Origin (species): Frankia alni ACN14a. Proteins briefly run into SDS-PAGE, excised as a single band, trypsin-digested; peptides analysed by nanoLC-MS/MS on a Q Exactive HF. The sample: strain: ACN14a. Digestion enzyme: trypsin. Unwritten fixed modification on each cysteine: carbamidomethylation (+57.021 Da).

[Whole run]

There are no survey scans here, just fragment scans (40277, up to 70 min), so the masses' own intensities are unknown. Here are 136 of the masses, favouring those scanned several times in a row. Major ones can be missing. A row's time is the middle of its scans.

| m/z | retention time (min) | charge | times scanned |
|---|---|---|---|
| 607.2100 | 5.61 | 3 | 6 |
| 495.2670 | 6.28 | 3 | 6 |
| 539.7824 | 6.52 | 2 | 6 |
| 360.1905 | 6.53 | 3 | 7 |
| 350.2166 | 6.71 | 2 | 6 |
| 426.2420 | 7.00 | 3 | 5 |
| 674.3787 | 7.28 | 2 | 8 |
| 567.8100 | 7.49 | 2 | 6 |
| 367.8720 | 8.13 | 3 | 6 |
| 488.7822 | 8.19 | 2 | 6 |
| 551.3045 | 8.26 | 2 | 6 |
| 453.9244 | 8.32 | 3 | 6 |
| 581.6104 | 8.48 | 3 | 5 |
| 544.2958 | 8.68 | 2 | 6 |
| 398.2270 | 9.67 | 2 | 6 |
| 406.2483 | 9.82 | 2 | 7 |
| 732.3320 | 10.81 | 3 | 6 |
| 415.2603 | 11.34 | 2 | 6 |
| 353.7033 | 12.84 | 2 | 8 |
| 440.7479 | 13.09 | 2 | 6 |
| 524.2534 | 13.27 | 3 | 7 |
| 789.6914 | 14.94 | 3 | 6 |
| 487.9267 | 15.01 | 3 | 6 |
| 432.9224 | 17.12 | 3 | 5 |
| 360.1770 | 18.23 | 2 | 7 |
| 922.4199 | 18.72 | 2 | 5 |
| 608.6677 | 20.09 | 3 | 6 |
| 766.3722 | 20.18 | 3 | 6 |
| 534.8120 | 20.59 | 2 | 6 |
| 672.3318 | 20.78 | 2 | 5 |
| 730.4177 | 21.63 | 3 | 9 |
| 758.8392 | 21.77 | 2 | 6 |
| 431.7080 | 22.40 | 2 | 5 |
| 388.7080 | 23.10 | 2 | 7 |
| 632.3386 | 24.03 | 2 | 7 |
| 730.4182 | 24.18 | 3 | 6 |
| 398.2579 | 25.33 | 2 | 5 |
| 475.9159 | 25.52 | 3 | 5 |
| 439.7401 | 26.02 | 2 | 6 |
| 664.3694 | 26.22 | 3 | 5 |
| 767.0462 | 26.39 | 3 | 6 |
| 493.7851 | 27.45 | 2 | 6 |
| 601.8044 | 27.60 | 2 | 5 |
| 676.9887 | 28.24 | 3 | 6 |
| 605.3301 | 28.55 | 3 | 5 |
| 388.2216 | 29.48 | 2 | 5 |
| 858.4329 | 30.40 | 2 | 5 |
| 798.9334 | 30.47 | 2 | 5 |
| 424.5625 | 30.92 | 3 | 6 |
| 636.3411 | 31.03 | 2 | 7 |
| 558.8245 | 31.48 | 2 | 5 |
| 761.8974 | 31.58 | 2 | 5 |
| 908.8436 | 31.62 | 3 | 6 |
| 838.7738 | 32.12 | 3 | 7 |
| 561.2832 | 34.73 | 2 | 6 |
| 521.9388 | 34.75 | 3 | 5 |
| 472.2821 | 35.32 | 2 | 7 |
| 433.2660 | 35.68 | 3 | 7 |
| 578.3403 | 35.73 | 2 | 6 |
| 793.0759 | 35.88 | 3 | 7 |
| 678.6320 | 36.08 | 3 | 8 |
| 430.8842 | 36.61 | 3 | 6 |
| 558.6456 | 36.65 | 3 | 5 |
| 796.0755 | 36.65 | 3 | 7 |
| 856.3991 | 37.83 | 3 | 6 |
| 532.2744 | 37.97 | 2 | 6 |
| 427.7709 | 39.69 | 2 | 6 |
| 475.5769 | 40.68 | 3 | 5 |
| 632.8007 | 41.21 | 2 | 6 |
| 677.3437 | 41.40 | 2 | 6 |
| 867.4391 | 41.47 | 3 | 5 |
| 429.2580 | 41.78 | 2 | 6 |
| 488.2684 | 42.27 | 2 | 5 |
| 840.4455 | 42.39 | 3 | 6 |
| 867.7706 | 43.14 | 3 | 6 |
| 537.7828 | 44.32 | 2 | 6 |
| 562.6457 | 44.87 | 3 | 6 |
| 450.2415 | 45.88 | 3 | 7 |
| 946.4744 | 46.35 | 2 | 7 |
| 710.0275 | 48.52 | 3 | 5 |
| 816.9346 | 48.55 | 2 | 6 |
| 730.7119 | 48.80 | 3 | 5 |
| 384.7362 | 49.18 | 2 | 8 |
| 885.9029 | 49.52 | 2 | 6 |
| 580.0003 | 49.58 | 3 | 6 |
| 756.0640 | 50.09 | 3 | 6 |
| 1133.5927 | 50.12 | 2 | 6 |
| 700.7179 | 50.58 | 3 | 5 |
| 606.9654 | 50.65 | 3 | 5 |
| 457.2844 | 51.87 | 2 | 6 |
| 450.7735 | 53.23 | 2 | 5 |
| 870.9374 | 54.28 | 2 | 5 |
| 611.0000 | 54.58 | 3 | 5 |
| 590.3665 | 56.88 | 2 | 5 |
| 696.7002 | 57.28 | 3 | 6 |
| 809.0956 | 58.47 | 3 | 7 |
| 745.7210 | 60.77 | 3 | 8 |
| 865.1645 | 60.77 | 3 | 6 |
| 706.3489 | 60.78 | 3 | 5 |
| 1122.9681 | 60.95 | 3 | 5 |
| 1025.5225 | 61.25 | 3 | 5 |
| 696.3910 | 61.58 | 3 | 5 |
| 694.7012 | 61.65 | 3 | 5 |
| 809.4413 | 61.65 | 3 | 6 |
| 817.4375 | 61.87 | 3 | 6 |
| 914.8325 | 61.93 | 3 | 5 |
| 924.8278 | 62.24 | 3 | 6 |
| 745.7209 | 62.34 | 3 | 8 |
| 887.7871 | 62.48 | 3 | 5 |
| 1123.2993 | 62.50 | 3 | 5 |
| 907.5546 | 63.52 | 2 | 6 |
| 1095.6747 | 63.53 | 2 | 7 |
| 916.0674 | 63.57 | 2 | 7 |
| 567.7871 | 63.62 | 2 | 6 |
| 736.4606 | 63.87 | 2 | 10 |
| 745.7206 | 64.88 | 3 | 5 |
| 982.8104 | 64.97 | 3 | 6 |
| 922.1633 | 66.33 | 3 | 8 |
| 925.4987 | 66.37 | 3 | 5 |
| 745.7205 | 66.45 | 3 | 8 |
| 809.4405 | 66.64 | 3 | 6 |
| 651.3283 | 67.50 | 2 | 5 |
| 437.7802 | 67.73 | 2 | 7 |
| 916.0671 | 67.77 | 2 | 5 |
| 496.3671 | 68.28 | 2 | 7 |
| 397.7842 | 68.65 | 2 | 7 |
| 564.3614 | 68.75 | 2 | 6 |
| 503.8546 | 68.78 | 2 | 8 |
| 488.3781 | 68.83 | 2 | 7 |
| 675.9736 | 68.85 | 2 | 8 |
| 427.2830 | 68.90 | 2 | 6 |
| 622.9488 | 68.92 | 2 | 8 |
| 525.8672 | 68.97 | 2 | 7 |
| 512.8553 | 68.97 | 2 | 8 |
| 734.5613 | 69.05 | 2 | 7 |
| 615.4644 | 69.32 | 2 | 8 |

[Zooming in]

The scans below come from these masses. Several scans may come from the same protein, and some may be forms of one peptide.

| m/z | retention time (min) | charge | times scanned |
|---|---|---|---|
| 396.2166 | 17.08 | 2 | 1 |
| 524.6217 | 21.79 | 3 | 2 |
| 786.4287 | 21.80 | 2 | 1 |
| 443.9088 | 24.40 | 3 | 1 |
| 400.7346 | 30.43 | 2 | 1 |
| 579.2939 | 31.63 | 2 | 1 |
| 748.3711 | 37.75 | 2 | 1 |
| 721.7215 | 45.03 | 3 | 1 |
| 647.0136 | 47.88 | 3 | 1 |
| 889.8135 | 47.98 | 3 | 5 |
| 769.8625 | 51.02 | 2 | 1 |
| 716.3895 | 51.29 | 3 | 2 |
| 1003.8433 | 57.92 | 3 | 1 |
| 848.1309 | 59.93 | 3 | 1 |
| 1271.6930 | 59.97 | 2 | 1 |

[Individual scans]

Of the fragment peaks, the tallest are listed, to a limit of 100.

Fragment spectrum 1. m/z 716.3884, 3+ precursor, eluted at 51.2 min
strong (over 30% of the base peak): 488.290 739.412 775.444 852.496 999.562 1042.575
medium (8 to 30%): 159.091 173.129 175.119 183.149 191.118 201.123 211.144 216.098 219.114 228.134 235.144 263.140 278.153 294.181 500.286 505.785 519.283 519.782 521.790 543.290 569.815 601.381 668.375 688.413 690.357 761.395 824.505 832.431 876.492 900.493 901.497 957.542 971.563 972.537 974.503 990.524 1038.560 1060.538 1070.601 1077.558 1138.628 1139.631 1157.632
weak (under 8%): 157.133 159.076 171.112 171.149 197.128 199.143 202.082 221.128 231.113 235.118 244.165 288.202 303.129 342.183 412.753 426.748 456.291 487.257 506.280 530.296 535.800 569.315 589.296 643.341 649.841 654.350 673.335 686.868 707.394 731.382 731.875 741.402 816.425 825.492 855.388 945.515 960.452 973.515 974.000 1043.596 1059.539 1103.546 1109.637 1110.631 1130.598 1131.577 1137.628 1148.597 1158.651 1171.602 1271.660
Candidates, best first:
* VVTRPDAIFASNTSSIPIMK | near certain, 99%
Protein: 3-hydroxybutyryl-CoA dehydrogenase (Beta-hydroxybutyryl-CoA dehydrogenase) (BHBD) (FRAAL1983, Q0RPA0)
Fragment matches:
mz,ion
159.08,int(AS)
171.15,a2
173.13,int(VT-28)
183.15,int(IP-28)
191.12,int(FA-28)
199.14,b2
201.12,int(VT)
202.08,int(SN)
211.14,int(IP)
216.10,int(NT)
219.11,int(FA)
278.15,y2
303.13,int(SNT)
342.18,int(PIM)
426.75,b8^2
456.29,b4
487.26,y9-17^2
488.29,y4
500.29,b9^2
535.80,b10^2
601.38,y5
668.38,b6
686.87,b13^2
688.41,y6
731.38,y14-18^2
731.88,y14-17^2
739.41,b7
775.44,y7
824.51,a8
852.50,b8
876.49,y8
971.56,a9
972.54,y9-18
973.52,y9-17
990.52,y9
999.56,b9
1059.54,y10-18
1060.54,y10-17
1070.60,b10
1077.56,y10
1130.60,y11-18
1131.58,y11-17
1139.63,b11-18
1148.60,y11
1157.63,b11
1271.66,b12

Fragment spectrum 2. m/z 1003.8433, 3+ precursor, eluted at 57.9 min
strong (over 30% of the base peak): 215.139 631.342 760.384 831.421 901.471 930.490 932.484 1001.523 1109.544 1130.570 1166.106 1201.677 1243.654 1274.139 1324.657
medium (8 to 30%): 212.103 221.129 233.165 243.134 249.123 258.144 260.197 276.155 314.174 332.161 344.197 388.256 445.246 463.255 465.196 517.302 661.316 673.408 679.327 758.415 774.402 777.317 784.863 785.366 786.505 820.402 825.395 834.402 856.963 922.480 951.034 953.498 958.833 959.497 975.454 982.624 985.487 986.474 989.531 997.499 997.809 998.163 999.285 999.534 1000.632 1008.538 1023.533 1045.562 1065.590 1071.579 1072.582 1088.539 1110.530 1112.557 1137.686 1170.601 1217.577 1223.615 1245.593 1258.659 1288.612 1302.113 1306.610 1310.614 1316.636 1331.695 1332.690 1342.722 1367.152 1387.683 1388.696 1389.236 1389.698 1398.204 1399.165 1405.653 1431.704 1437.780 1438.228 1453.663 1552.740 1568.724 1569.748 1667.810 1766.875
Candidates, best first:
* LTFTTDLGDFADRDVVIEAVAENEQLK | near certain, 99%
Protein: 3-hydroxybutyryl-CoA dehydrogenase (Beta-hydroxybutyryl-CoA dehydrogenase) (BHBD) (FRAAL1983, Q0RPA0)
Fragment matches:
mz,ion
215.14,b2
221.13,int(TF-28)
243.13,int(IE)
249.12,int(TF)
260.20,y2
344.20,b3-18
388.26,y3
445.25,b4-18
463.26,b4
465.20,int(FTTD)
517.30,y4
631.34,y5
661.32,b6-18
679.33,b6
760.38,y6
774.40,b7-18
784.86,b14^2
785.37,b14^2 iso1
825.40,b15-18^2
831.42,y7
834.40,b15^2
856.96,y15^2
930.49,y8
998.16,precursor-17^3
1001.52,y9
1023.53,y18^2
1109.54,y20^2
1112.56,y10-18
1130.57,y10
1166.11,y21^2
1223.62,y22^2
1243.65,y11
1274.14,y23^2
1324.66,y24^2
1342.72,y12
1367.15,b25-17^2
1398.20,y25^2
1568.72,b14
1667.81,b15
1766.88,b16

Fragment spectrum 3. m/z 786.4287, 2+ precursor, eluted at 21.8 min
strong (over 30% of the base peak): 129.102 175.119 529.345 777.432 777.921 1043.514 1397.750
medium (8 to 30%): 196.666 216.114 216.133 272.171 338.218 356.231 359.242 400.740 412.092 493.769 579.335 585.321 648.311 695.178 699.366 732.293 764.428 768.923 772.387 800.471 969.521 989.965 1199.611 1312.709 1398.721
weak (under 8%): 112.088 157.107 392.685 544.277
Candidates, best first:
* GGKLTEADRDAVLAR | very likely, 90%
Protein: 3-hydroxybutyryl-CoA dehydrogenase (Beta-hydroxybutyryl-CoA dehydrogenase) (BHBD) (FRAAL1983, Q0RPA0)
Fragment matches:
mz,ion
112.09,Imm-R-17
157.11,y1-18
175.12,y1
338.22,b4-18
356.23,b4
359.24,y3
400.74,y7^2
493.77,y9^2
529.35,y5
699.37,b14^2
772.39,b8
777.43,precursor-18^2
777.92,precursor-17^2
800.47,y7
969.52,y9-17
1043.51,b10
1199.61,y11-17
1312.71,y12-17
1397.75,b14

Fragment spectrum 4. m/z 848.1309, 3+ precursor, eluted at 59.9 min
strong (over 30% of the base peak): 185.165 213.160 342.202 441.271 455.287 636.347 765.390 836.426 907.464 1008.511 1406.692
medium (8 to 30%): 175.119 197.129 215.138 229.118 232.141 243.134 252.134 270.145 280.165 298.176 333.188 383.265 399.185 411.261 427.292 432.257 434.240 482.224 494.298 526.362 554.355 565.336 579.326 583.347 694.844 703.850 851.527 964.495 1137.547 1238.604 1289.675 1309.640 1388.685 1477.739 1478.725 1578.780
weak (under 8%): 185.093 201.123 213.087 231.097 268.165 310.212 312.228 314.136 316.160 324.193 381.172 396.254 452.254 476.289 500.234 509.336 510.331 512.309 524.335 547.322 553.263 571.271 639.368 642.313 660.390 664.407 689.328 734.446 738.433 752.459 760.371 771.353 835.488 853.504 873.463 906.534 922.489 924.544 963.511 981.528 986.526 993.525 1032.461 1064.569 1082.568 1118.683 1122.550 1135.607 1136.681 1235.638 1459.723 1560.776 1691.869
Candidates, best first:
* LVEIVPSLLTAPATETAAEGFVTGR | near certain, 99%
Protein: 3-hydroxybutyryl-CoA dehydrogenase (Beta-hydroxybutyryl-CoA dehydrogenase) (BHBD) (FRAAL1983, Q0RPA0)
Fragment matches:
mz,ion
175.12,y1
185.09,int(PS)
185.17,a2
197.13,int(VP)
201.12,int(SL)
213.09,int(TE-18)
213.16,b2
215.14,int(LT)
229.12,int(VE)
231.10,int(TE)
232.14,y2
243.13,int(EI)
252.13,int(TAP-18)
270.15,int(TAP)
280.17,int(PSL-18)
298.18,int(PSL)
310.21,int(IVP)
316.16,y3-17
324.19,b3-18
333.19,y3
342.20,b3
399.19,int(PATE)
411.26,int(PSLL)
427.29,a4
432.26,y4
441.27,int(VEIV)
455.29,b4
500.23,int(PATET)
512.31,int(PSLLT)
526.36,a5
554.36,b5
571.27,int(PATETA)
579.33,y5
583.35,int(PSLLTA)
636.35,y6
694.84,y14-18^2
703.85,y14^2
738.43,b7
765.39,y7
836.43,y8
851.53,b8
907.46,y9
1008.51,y10
1118.68,b11-18
1137.55,y11
1238.60,y12
1309.64,y13
1388.69,y14-18
1406.69,y14
1459.72,y15-18
1477.74,y15
1560.78,y16-18
1578.78,y16
1691.87,y17

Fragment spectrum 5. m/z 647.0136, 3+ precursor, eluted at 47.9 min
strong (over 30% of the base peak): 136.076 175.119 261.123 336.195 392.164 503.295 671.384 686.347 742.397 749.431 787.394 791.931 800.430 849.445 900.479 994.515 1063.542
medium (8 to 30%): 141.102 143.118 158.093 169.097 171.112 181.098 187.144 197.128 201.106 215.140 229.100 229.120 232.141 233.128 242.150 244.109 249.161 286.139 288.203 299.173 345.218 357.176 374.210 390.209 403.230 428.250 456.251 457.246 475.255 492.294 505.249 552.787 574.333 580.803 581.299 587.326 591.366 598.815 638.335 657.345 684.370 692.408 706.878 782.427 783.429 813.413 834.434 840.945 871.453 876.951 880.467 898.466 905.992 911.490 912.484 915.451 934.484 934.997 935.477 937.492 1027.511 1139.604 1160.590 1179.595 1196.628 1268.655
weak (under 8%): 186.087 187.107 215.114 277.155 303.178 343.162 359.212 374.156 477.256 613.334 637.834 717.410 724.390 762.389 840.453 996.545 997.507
Candidates, best first:
* AGLDVAVREIDEPALSAGR | near certain, 99%
Protein: 3-hydroxybutyryl-CoA dehydrogenase (Beta-hydroxybutyryl-CoA dehydrogenase) (BHBD) (FRAAL1983, Q0RPA0)
Fragment matches:
mz,ion
141.10,int(PA-28)
143.12,int(GL-28)
158.09,y1-17
169.10,int(PA)
171.11,int(GL)
175.12,y1
215.11,y2-17
229.12,int(LD)
232.14,y2
242.15,b3
286.14,int(GLD)
303.18,y3
336.20,y7^2
357.18,b4
390.21,y4
428.25,a5
456.25,b5
503.30,y5
574.33,y6
657.35,y12^2
671.38,y7
706.88,y13^2
742.40,y14^2
791.93,y15^2
800.43,y8
849.45,y16^2
905.99,y17^2
911.49,b9
915.45,y9
1139.60,b11
1268.66,b12
Likely co-fragmented peptide: MPYLTPADIDR/2 at m/z 646.32, with b2 229.10, b3 392.16, y3 403.23, b4 505.25, y6 686.35, y7 787.39, y8 900.48, y9 1063.54, y10 1160.59

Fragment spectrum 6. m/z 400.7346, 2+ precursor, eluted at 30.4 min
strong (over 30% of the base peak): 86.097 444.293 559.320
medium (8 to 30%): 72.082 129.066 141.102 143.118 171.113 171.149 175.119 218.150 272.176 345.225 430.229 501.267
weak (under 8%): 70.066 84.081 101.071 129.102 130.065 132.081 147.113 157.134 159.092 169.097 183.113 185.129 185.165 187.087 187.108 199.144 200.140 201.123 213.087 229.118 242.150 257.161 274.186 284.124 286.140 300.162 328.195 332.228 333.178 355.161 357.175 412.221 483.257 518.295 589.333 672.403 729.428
Against scan 5, this peptide measures about 1138.56 Da lighter. Recurring here: scan 5's b3, b4 and y1.
Candidates, best first:
* AGLDVAVR | near certain, 99%
Protein: 3-hydroxybutyryl-CoA dehydrogenase (Beta-hydroxybutyryl-CoA dehydrogenase) (BHBD) (FRAAL1983, Q0RPA0)
Fragment matches:
mz,ion
72.08,Imm-V
86.10,Imm-L/I
101.07,a2
129.07,b2
143.12,int(GL-28)
171.11,int(GL)
175.12,y1
201.12,int(LD-28)
229.12,int(LD)
242.15,b3
257.16,y2-17
274.19,y2
286.14,int(GLD)
328.20,y3-17
345.23,y3
357.18,b4
444.29,y4
559.32,y5
672.40,y6
729.43,y7

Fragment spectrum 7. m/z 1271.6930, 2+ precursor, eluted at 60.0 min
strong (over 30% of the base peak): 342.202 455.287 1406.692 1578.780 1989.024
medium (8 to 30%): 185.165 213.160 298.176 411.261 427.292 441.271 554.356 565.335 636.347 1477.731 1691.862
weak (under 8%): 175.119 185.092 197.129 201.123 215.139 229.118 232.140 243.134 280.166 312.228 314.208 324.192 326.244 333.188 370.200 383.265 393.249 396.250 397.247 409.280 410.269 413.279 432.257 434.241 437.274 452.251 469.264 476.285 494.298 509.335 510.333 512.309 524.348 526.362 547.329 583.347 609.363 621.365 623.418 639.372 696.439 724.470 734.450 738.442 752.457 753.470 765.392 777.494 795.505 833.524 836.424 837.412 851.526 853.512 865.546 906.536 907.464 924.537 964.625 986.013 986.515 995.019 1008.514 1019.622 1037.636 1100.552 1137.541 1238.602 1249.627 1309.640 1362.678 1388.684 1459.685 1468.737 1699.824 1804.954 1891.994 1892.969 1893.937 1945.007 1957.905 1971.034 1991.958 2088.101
Same neutral mass as scan 4, in a different charge state and at about the same time. Recurring here: that scan's y9, y10, y12, y13, y14, y15, y16 and y17.
Candidates, best first:
* LVEIVPSLLTAPATETAAEGFVTGR | near certain, 99%
Protein: 3-hydroxybutyryl-CoA dehydrogenase (Beta-hydroxybutyryl-CoA dehydrogenase) (BHBD) (FRAAL1983, Q0RPA0)
Fragment matches:
mz,ion
175.12,y1
185.09,int(PS)
185.17,a2
197.13,int(VP)
201.12,int(SL)
213.16,b2
215.14,int(LT)
229.12,int(VE)
232.14,y2
243.13,int(EI)
280.17,int(PSL-18)
298.18,int(PSL)
314.21,a3
324.19,b3-18
333.19,y3
342.20,b3
397.25,int(IVPS)
411.26,int(PSLL)
427.29,a4
432.26,y4
437.27,b4-18
441.27,int(VEIV)
455.29,b4
512.31,int(PSLLT)
526.36,a5
554.36,b5
583.35,int(PSLLTA)
636.35,y6
738.44,b7
765.39,y7
836.42,y8
851.53,b8
907.46,y9
986.01,y20-18^2
986.52,y20-17^2
995.02,y20^2
1008.51,y10
1238.60,y12
1309.64,y13
1388.68,y14-18
1406.69,y14
1477.73,y15
1578.78,y16
1691.86,y17
1804.95,y18
1891.99,y19
1971.03,y20-18
1989.02,y20
2088.10,y21

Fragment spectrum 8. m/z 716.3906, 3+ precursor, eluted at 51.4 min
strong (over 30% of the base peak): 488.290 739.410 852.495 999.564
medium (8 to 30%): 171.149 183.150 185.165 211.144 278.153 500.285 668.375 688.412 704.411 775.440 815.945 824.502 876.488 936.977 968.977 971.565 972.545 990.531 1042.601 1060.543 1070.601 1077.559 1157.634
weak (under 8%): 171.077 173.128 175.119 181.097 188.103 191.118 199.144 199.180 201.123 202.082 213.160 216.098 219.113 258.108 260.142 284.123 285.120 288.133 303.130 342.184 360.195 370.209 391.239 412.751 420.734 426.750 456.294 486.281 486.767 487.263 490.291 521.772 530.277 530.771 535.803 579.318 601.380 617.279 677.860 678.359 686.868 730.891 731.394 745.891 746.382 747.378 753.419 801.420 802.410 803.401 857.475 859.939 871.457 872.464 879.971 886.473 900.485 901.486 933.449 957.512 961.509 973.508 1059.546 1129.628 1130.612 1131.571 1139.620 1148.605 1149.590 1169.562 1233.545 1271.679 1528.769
Same precursor as scan 1 and at about the same time. Shared peaks include that scan's y4, y5, y6, y7, y8, y9, y10 and y11.
Candidates, best first:
* VVTRPDAIFASNTSSIPIMK | near certain, 99%
Protein: 3-hydroxybutyryl-CoA dehydrogenase (Beta-hydroxybutyryl-CoA dehydrogenase) (BHBD) (FRAAL1983, Q0RPA0)
Fragment matches:
mz,ion
171.15,a2
173.13,int(VT-28)
183.15,int(IP-28)
188.10,int(NT-28)
191.12,int(FA-28)
199.14,b2
201.12,int(VT)
202.08,int(SN)
211.14,int(IP)
216.10,int(NT)
219.11,int(FA)
260.14,y2-18
278.15,y2
284.12,int(PDA)
285.12,int(SNT-18)
303.13,int(SNT)
342.18,int(PIM)
370.21,b7^2
391.24,y3
426.75,b8^2
456.29,b4
486.77,y9-18^2
488.29,y4
500.29,b9^2
530.28,y10-18^2
530.77,y10-17^2
535.80,b10^2
579.32,b11^2
601.38,y5
668.38,b6
677.86,b13-18^2
678.36,b13-17^2
686.87,b13^2
688.41,y6
731.39,y14-18^2
739.41,b7
775.44,y7
824.50,a8
852.50,b8
876.49,y8
971.57,a9
973.51,y9-17
990.53,y9
999.56,b9
1042.60,a10
1059.55,y10-18
1060.54,y10-17
1070.60,b10
1077.56,y10
1131.57,y11-17
1139.62,b11-18
1148.61,y11
1157.63,b11
1271.68,b12
1528.77,b15-18

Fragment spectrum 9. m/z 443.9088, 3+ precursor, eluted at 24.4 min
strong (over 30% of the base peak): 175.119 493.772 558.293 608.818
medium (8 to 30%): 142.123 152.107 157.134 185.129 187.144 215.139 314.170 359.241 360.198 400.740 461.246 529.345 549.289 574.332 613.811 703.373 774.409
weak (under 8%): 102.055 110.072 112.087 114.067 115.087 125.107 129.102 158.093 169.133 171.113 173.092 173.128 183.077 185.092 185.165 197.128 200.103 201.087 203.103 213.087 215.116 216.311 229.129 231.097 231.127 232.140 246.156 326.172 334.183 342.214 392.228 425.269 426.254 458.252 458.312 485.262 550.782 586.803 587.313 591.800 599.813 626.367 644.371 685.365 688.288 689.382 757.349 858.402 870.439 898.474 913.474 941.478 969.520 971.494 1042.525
Relative to scan 3, this peptide measures about 242.14 Da lighter. The peaks in common include scan 3's y1, y3, y5, y7^2 and y9^2.
Candidates, best first:
* LTEADRDAVLAR | near certain, 99%
Protein: 3-hydroxybutyryl-CoA dehydrogenase (Beta-hydroxybutyryl-CoA dehydrogenase) (BHBD) (FRAAL1983, Q0RPA0)
Fragment matches:
mz,ion
102.06,Imm-E
112.09,Imm-R-17
157.13,int(LA-28)
158.09,y1-17
171.11,int(AV)
173.09,int(EA-28)
175.12,y1
183.08,int(EA-18)
185.13,int(LA)
187.14,a2
197.13,b2-18
201.09,int(EA)
203.10,int(TE-28)
213.09,int(TE-18)
215.14,b2
229.13,y2-17
231.10,int(TE)
246.16,y2
326.17,b3-18
342.21,y3-17
359.24,y3
392.23,y7-17^2
400.74,y7^2
458.25,y8^2
458.31,y4
485.26,y9-17^2
493.77,y9^2
529.35,y5
549.29,y10-18^2
558.29,y10^2
599.81,y11-18^2
608.82,y11^2
626.37,y6-18
644.37,y6
898.47,y8-17

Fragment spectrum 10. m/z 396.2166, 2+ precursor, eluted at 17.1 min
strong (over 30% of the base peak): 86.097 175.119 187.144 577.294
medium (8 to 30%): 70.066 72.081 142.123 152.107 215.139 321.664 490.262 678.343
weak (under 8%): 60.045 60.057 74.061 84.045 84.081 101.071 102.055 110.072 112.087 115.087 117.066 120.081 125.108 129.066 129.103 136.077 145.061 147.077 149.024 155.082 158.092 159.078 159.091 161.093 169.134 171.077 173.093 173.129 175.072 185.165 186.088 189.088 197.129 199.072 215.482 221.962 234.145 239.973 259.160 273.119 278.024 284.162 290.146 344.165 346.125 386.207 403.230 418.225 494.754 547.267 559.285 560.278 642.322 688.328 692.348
Candidates, best first:
* LTSSLDR | near certain, 99%
Protein: 3-hydroxybutyryl-CoA dehydrogenase (Beta-hydroxybutyryl-CoA dehydrogenase) (BHBD) (FRAAL1983, Q0RPA0)
Fragment matches:
mz,ion
60.05,Imm-S
74.06,Imm-T
86.10,Imm-L/I
112.09,Imm-R-17
147.08,int(SS-28)
158.09,y1-17
161.09,int(TS-28)
171.08,int(TS-18)
175.07,int(SS)
175.12,y1
187.14,a2
189.09,int(TS)
197.13,b2-18
215.14,b2
273.12,y2-17
284.16,b3-18
290.15,y2
386.21,y3-17
403.23,y3
490.26,y4
559.29,y5-18
577.29,y5
678.34,y6

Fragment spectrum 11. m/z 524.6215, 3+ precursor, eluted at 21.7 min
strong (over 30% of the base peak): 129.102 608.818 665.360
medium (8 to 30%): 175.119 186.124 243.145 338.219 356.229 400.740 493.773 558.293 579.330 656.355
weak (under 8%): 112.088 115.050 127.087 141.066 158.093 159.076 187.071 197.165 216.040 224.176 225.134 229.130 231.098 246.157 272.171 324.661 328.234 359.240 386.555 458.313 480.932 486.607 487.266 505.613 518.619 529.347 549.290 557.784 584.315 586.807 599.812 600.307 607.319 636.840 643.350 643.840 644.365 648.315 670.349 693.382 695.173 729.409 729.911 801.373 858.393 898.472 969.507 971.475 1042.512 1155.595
The same neutral mass as scan 3, at another charge and at about the same time. Shared peaks include that scan's b4, y1, y3, y5, y7^2 and y9^2.
Candidates, best first:
* GGKLTEADRDAVLAR | near certain, 99%
Protein: 3-hydroxybutyryl-CoA dehydrogenase (Beta-hydroxybutyryl-CoA dehydrogenase) (BHBD) (FRAAL1983, Q0RPA0)
Fragment matches:
mz,ion
112.09,Imm-R-17
115.05,b2
158.09,y1-17
159.08,int(AD-28)
175.12,y1
186.12,int(GK)
187.07,int(AD)
225.13,b3-18
229.13,y2-17
231.10,int(TE)
243.15,b3
246.16,y2
328.23,a4
338.22,b4-18
356.23,b4
359.24,y3
400.74,y7^2
458.31,y4
486.61,y13^3
493.77,y9^2
505.61,y14^3
518.62,precursor-18^3
529.35,y5
549.29,y10-18^2
557.78,b11^2
558.29,y10^2
599.81,y11-18^2
600.31,y11-17^2
608.82,y11^2
656.36,y12-18^2
665.36,y12^2
729.41,y13^2
729.91,y13^2 iso1
898.47,y8-17
969.51,y9-17

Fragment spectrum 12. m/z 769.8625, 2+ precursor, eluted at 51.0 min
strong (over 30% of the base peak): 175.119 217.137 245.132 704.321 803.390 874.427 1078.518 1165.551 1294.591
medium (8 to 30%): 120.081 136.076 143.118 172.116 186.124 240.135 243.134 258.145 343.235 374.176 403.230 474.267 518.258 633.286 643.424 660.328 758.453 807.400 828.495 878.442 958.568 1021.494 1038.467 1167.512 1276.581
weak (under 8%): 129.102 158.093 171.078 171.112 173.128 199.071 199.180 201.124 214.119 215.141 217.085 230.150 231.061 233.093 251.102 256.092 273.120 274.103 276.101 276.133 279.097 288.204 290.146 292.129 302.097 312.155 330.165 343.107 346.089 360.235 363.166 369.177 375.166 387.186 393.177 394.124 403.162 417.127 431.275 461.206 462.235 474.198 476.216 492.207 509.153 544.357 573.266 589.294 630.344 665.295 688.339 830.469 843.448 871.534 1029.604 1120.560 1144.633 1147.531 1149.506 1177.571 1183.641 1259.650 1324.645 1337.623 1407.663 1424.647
Candidates, best first:
* MLESGFAVADDIDR | near certain, 99%
Protein: 3-hydroxybutyryl-CoA dehydrogenase (Beta-hydroxybutyryl-CoA dehydrogenase) (BHBD) (FRAAL1983, Q0RPA0)
Fragment matches:
mz,ion
120.08,Imm-F
143.12,int(AV-28)
158.09,y1-17
171.11,int(AV)
175.12,y1
215.14,int(LE-28)
217.14,a2
231.06,int(DD)
243.13,int(LE)
245.13,b2
256.09,int(ESG-18)
273.12,y2-17
274.10,int(ESG)
276.13,int(GFA)
290.15,y2
292.13,int(SGF)
302.10,int(ADD)
312.16,int(LES-18)
330.17,int(LES)
363.17,int(SGFA)
374.18,b3
387.19,int(LESG)
403.23,y3
461.21,b4
518.26,y4
633.29,y5
665.30,b6
704.32,y6
803.39,y7
874.43,y8
1021.49,y9
1078.52,y10
1147.53,y11-18
1165.55,y11
1276.58,y12-18
1294.59,y12

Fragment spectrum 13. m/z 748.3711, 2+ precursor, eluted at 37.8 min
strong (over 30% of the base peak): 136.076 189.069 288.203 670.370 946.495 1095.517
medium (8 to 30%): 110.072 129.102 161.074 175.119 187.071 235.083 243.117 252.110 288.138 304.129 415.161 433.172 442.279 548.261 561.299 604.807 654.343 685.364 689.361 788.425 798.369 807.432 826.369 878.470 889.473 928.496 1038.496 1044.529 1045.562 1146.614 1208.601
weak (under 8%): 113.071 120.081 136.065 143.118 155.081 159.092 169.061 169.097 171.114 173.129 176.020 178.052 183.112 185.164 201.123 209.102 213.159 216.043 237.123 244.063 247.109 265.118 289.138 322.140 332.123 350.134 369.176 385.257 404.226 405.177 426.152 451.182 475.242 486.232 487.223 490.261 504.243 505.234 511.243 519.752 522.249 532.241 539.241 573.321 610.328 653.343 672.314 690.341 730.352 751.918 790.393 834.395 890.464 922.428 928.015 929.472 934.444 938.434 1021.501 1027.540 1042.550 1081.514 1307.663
Candidates, best first:
* GMVLGCAHPMGPLR | near certain, 99%
Protein: 3-hydroxybutyryl-CoA dehydrogenase (Beta-hydroxybutyryl-CoA dehydrogenase) (BHBD) (FRAAL1983, Q0RPA0)
Fragment matches:
mz,ion
110.07,Imm-H
143.12,int(LG-28)
155.08,int(GP)
161.07,a2
171.11,int(LG)
175.12,y1
185.16,int(VL-28)
189.07,b2
209.10,int(AH)
213.16,int(VL)
288.14,b3
288.20,y2
385.26,y3
442.28,y4
511.24,y9-17^2
519.75,y9^2
548.26,y10^2
573.32,y5
604.81,y11^2
653.34,y6-17
654.34,y12^2
670.37,y6
790.39,y7-17
798.37,a8
807.43,y7
826.37,b8
878.47,y8
1038.50,y9
1095.52,y10
1208.60,y11
1307.66,y12

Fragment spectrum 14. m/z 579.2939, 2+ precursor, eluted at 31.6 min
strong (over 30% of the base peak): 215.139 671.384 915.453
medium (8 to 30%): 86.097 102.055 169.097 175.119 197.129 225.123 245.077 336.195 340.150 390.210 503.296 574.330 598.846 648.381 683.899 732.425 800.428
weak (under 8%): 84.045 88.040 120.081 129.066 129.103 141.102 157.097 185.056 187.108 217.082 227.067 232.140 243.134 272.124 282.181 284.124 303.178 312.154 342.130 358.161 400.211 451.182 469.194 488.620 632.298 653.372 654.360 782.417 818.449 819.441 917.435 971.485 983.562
Relative to scan 5, this peptide measures about 781.45 Da lighter. Shared peaks include that scan's y3, y4, y5, y6, y7, y7^2, y8 and y9. Moved by the same mass: that scan's b11 to 358.16 (b3 here).
Candidates, best first:
* EIDEPALSAGR | near certain, 99%
Protein: 3-hydroxybutyryl-CoA dehydrogenase (Beta-hydroxybutyryl-CoA dehydrogenase) (BHBD) (FRAAL1983, Q0RPA0)
Fragment matches:
mz,ion
84.05,Imm-E-18
86.10,Imm-L/I
88.04,Imm-D
102.06,a1
129.07,int(AG)
141.10,int(PA-28)
169.10,int(PA)
175.12,y1
215.14,a2
217.08,int(DE-28)
225.12,b2-18
227.07,int(DE-18)
232.14,y2
243.13,b2
245.08,int(DE)
282.18,int(PAL)
303.18,y3
336.20,y7^2
340.15,b3-18
342.13,int(DEP)
358.16,b3
390.21,y4
469.19,b4-18
503.30,y5
574.33,y6
653.37,y7-18
654.36,y7-17
671.38,y7
782.42,y8-18
800.43,y8
915.45,y9

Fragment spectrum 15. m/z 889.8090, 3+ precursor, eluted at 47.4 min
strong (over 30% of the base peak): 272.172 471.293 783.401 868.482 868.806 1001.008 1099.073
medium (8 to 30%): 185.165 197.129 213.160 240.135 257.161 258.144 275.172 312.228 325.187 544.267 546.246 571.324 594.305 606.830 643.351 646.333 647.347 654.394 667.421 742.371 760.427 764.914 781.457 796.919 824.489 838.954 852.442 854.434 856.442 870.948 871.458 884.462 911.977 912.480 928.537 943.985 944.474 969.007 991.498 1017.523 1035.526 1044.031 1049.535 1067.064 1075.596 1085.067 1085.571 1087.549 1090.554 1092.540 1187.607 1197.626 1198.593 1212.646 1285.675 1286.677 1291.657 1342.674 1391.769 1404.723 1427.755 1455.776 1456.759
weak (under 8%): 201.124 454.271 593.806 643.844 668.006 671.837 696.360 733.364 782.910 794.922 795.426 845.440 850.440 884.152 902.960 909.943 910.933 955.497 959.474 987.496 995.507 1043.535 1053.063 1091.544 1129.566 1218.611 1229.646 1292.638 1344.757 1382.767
Candidates, best first:
* LGM[Oxidation]ATSRPEQVVGIHFFNPVPVQK | near certain, 99%
Protein: 3-hydroxybutyryl-CoA dehydrogenase (Beta-hydroxybutyryl-CoA dehydrogenase) (BHBD) (FRAAL1983, Q0RPA0)
Fragment matches:
mz,ion
257.16,y2-18
258.14,y2-17
275.17,y2
325.19,b4-64
454.27,y4-17
471.29,y4
544.27,b10^2
546.25,int(HFFN)
593.81,b11^2
606.83,y10^2
667.42,y6
671.84,b13^2
733.36,b7
781.46,y7
796.92,b15^2
868.48,precursor-64^3
928.54,y8
943.99,b17^2
959.47,b9
1001.01,b18^2
1049.54,b19^2
1075.60,y9
1090.55,b20-17^2
1099.07,b20^2
1212.65,y10
1285.68,b12
1286.68,b12 iso1
1342.67,b13
1382.77,y12
1391.77,b14-64
1455.78,b14
Likely co-fragmented peptide: VLVVGNPANTNALIAQTHAPDVPAER/3 at m/z 889.81, with b2 213.16, b3 312.23, y5 571.32, y7 783.40, y8 854.43, y9 991.50, y13 1404.72

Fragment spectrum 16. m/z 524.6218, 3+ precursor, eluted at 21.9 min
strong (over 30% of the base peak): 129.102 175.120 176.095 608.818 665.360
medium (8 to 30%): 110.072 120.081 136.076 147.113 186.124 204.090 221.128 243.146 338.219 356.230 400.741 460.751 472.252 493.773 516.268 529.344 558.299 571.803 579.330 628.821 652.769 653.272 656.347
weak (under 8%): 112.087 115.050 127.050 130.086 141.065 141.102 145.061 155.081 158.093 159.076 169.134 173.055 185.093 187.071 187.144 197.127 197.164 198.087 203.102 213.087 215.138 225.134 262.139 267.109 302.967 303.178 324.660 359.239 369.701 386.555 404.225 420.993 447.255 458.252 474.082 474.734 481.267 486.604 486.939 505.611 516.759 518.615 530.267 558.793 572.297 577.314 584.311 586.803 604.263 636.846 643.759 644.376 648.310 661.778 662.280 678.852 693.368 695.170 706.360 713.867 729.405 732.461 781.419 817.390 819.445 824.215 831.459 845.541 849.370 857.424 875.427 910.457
Same neutral mass as scan 3, at another charge and at about the same time. Shared peaks include that scan's b4, y1, y3, y5, y7^2 and y9^2.
Candidates, best first:
* GGKLTEADRDAVLAR | near certain, 99%
Protein: 3-hydroxybutyryl-CoA dehydrogenase (Beta-hydroxybutyryl-CoA dehydrogenase) (BHBD) (FRAAL1983, Q0RPA0)
Fragment matches:
mz,ion
112.09,Imm-R-17
115.05,b2
158.09,y1-17
175.12,y1
225.13,b3-18
243.15,b3
338.22,b4-18
356.23,b4
359.24,y3
400.74,y7^2
458.25,y8^2
486.60,y13^3
493.77,y9^2
505.61,y14^3
518.62,precursor-18^3
529.34,y5
558.30,y10^2
608.82,y11^2
644.38,y6
656.35,y12-18^2
665.36,y12^2
729.41,y13^2

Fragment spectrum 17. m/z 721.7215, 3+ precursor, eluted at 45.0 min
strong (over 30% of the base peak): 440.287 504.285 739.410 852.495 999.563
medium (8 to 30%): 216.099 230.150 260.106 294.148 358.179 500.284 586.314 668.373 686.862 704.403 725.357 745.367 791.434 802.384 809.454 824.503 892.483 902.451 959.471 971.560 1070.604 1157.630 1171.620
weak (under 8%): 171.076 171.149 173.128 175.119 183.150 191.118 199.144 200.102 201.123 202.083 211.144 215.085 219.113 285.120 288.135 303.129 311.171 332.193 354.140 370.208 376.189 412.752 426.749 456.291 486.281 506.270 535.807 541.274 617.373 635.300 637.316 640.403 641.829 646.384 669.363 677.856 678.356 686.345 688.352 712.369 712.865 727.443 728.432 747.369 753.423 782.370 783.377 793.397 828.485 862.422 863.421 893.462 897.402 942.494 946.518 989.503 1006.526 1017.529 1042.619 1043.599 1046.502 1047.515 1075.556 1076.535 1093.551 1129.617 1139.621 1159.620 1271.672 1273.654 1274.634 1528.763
Relative to scan 8, this peptide measures about 15.99 Da heavier. The peaks in common include scan 8's b8^2, b9, b9^2, b10, b10^2, b11, b12 and b13^2. Shifted by that mass: scan 8's y2 to 294.15, y4 to 504.29, y5 to 617.37, y6 to 704.40, y7 to 791.43.
Candidates, best first:
* VVTRPDAIFASNTSSIPIM[Oxidation]K | near certain, 99%
Protein: 3-hydroxybutyryl-CoA dehydrogenase (Beta-hydroxybutyryl-CoA dehydrogenase) (BHBD) (FRAAL1983, Q0RPA0)
Fragment matches:
mz,ion
171.15,a2
173.13,int(VT-28)
183.15,int(IP-28)
191.12,int(FA-28)
199.14,b2
201.12,int(VT)
202.08,int(SN)
211.14,int(IP)
216.10,int(NT)
219.11,int(FA)
230.15,y2-64
285.12,int(SNT-18)
294.15,y2
303.13,int(SNT)
358.18,int(PIM[Oxidation])
370.21,b7^2
426.75,b8^2
440.29,y4-64
456.29,b4
500.28,b9^2
504.29,y4
535.81,b10^2
617.37,y5
640.40,y6-64
668.37,b6
677.86,b13-18^2
678.36,b13-17^2
686.86,b13^2
704.40,y6
739.41,b7
791.43,y7
824.50,a8
828.49,y8-64
852.50,b8
892.48,y8
989.50,y9-17
999.56,b9
1006.53,y9
1070.60,b10
1075.56,y10-18
1076.54,y10-17
1093.55,y10
1139.62,b11-18
1157.63,b11
1271.67,b12
1528.76,b15-18
Likely co-fragmented peptide: AGMVSLNGGTGGLSPHGPFGGYK/3 at m/z 721.02, with b3 260.11, y7 725.36, y8 862.42, y9 959.47, y10 1046.50

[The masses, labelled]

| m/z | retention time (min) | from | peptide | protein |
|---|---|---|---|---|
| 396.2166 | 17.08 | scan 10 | LTSSLDR | 3-hydroxybutyryl-CoA dehydrogenase (Beta-hydroxybutyryl-CoA dehydrogenase) (BHBD) (Q0RPA0) |
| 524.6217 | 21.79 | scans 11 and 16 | GGKLTEADRDAVLAR | 3-hydroxybutyryl-CoA dehydrogenase (Beta-hydroxybutyryl-CoA dehydrogenase) (BHBD) (Q0RPA0) |
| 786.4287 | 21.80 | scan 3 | GGKLTEADRDAVLAR | 3-hydroxybutyryl-CoA dehydrogenase (Beta-hydroxybutyryl-CoA dehydrogenase) (BHBD) (Q0RPA0) |
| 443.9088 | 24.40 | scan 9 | LTEADRDAVLAR | 3-hydroxybutyryl-CoA dehydrogenase (Beta-hydroxybutyryl-CoA dehydrogenase) (BHBD) (Q0RPA0) |
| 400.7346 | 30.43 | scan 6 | AGLDVAVR | 3-hydroxybutyryl-CoA dehydrogenase (Beta-hydroxybutyryl-CoA dehydrogenase) (BHBD) (Q0RPA0) |
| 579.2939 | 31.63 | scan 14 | EIDEPALSAGR | 3-hydroxybutyryl-CoA dehydrogenase (Beta-hydroxybutyryl-CoA dehydrogenase) (BHBD) (Q0RPA0) |
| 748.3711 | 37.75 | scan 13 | GMVLGCAHPMGPLR | 3-hydroxybutyryl-CoA dehydrogenase (Beta-hydroxybutyryl-CoA dehydrogenase) (BHBD) (Q0RPA0) |
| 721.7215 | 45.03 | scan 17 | VVTRPDAIFASNTSSIPIM[Oxidation]K | 3-hydroxybutyryl-CoA dehydrogenase (Beta-hydroxybutyryl-CoA dehydrogenase) (BHBD) (Q0RPA0) |
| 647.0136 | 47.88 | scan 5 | AGLDVAVREIDEPALSAGR | 3-hydroxybutyryl-CoA dehydrogenase (Beta-hydroxybutyryl-CoA dehydrogenase) (BHBD) (Q0RPA0) |
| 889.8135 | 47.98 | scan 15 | LGM[Oxidation]ATSRPEQVVGIHFFNPVPVQK | 3-hydroxybutyryl-CoA dehydrogenase (Beta-hydroxybutyryl-CoA dehydrogenase) (BHBD) (Q0RPA0) |
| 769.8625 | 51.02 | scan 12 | MLESGFAVADDIDR | 3-hydroxybutyryl-CoA dehydrogenase (Beta-hydroxybutyryl-CoA dehydrogenase) (BHBD) (Q0RPA0) |
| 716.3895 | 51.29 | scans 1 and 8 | VVTRPDAIFASNTSSIPIMK | 3-hydroxybutyryl-CoA dehydrogenase (Beta-hydroxybutyryl-CoA dehydrogenase) (BHBD) (Q0RPA0) |
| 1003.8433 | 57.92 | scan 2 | LTFTTDLGDFADRDVVIEAVAENEQLK | 3-hydroxybutyryl-CoA dehydrogenase (Beta-hydroxybutyryl-CoA dehydrogenase) (BHBD) (Q0RPA0) |
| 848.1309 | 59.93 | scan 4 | LVEIVPSLLTAPATETAAEGFVTGR | 3-hydroxybutyryl-CoA dehydrogenase (Beta-hydroxybutyryl-CoA dehydrogenase) (BHBD) (Q0RPA0) |
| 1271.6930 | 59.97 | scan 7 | LVEIVPSLLTAPATETAAEGFVTGR | 3-hydroxybutyryl-CoA dehydrogenase (Beta-hydroxybutyryl-CoA dehydrogenase) (BHBD) (Q0RPA0) |

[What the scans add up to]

- Scans 1, 2, 3, 4, 5, 6, 7, 8, 9, 10, 11, 12, 13, 14, 15, 16 and 17: 12 peptides of 3-hydroxybutyryl-CoA dehydrogenase (Beta-hydroxybutyryl-CoA dehydrogenase) (BHBD) (FRAAL1983, Q0RPA0). These scans cover residues 58-76, 79-85, 89-130, 140-208 and 238-265 of its 319 residues.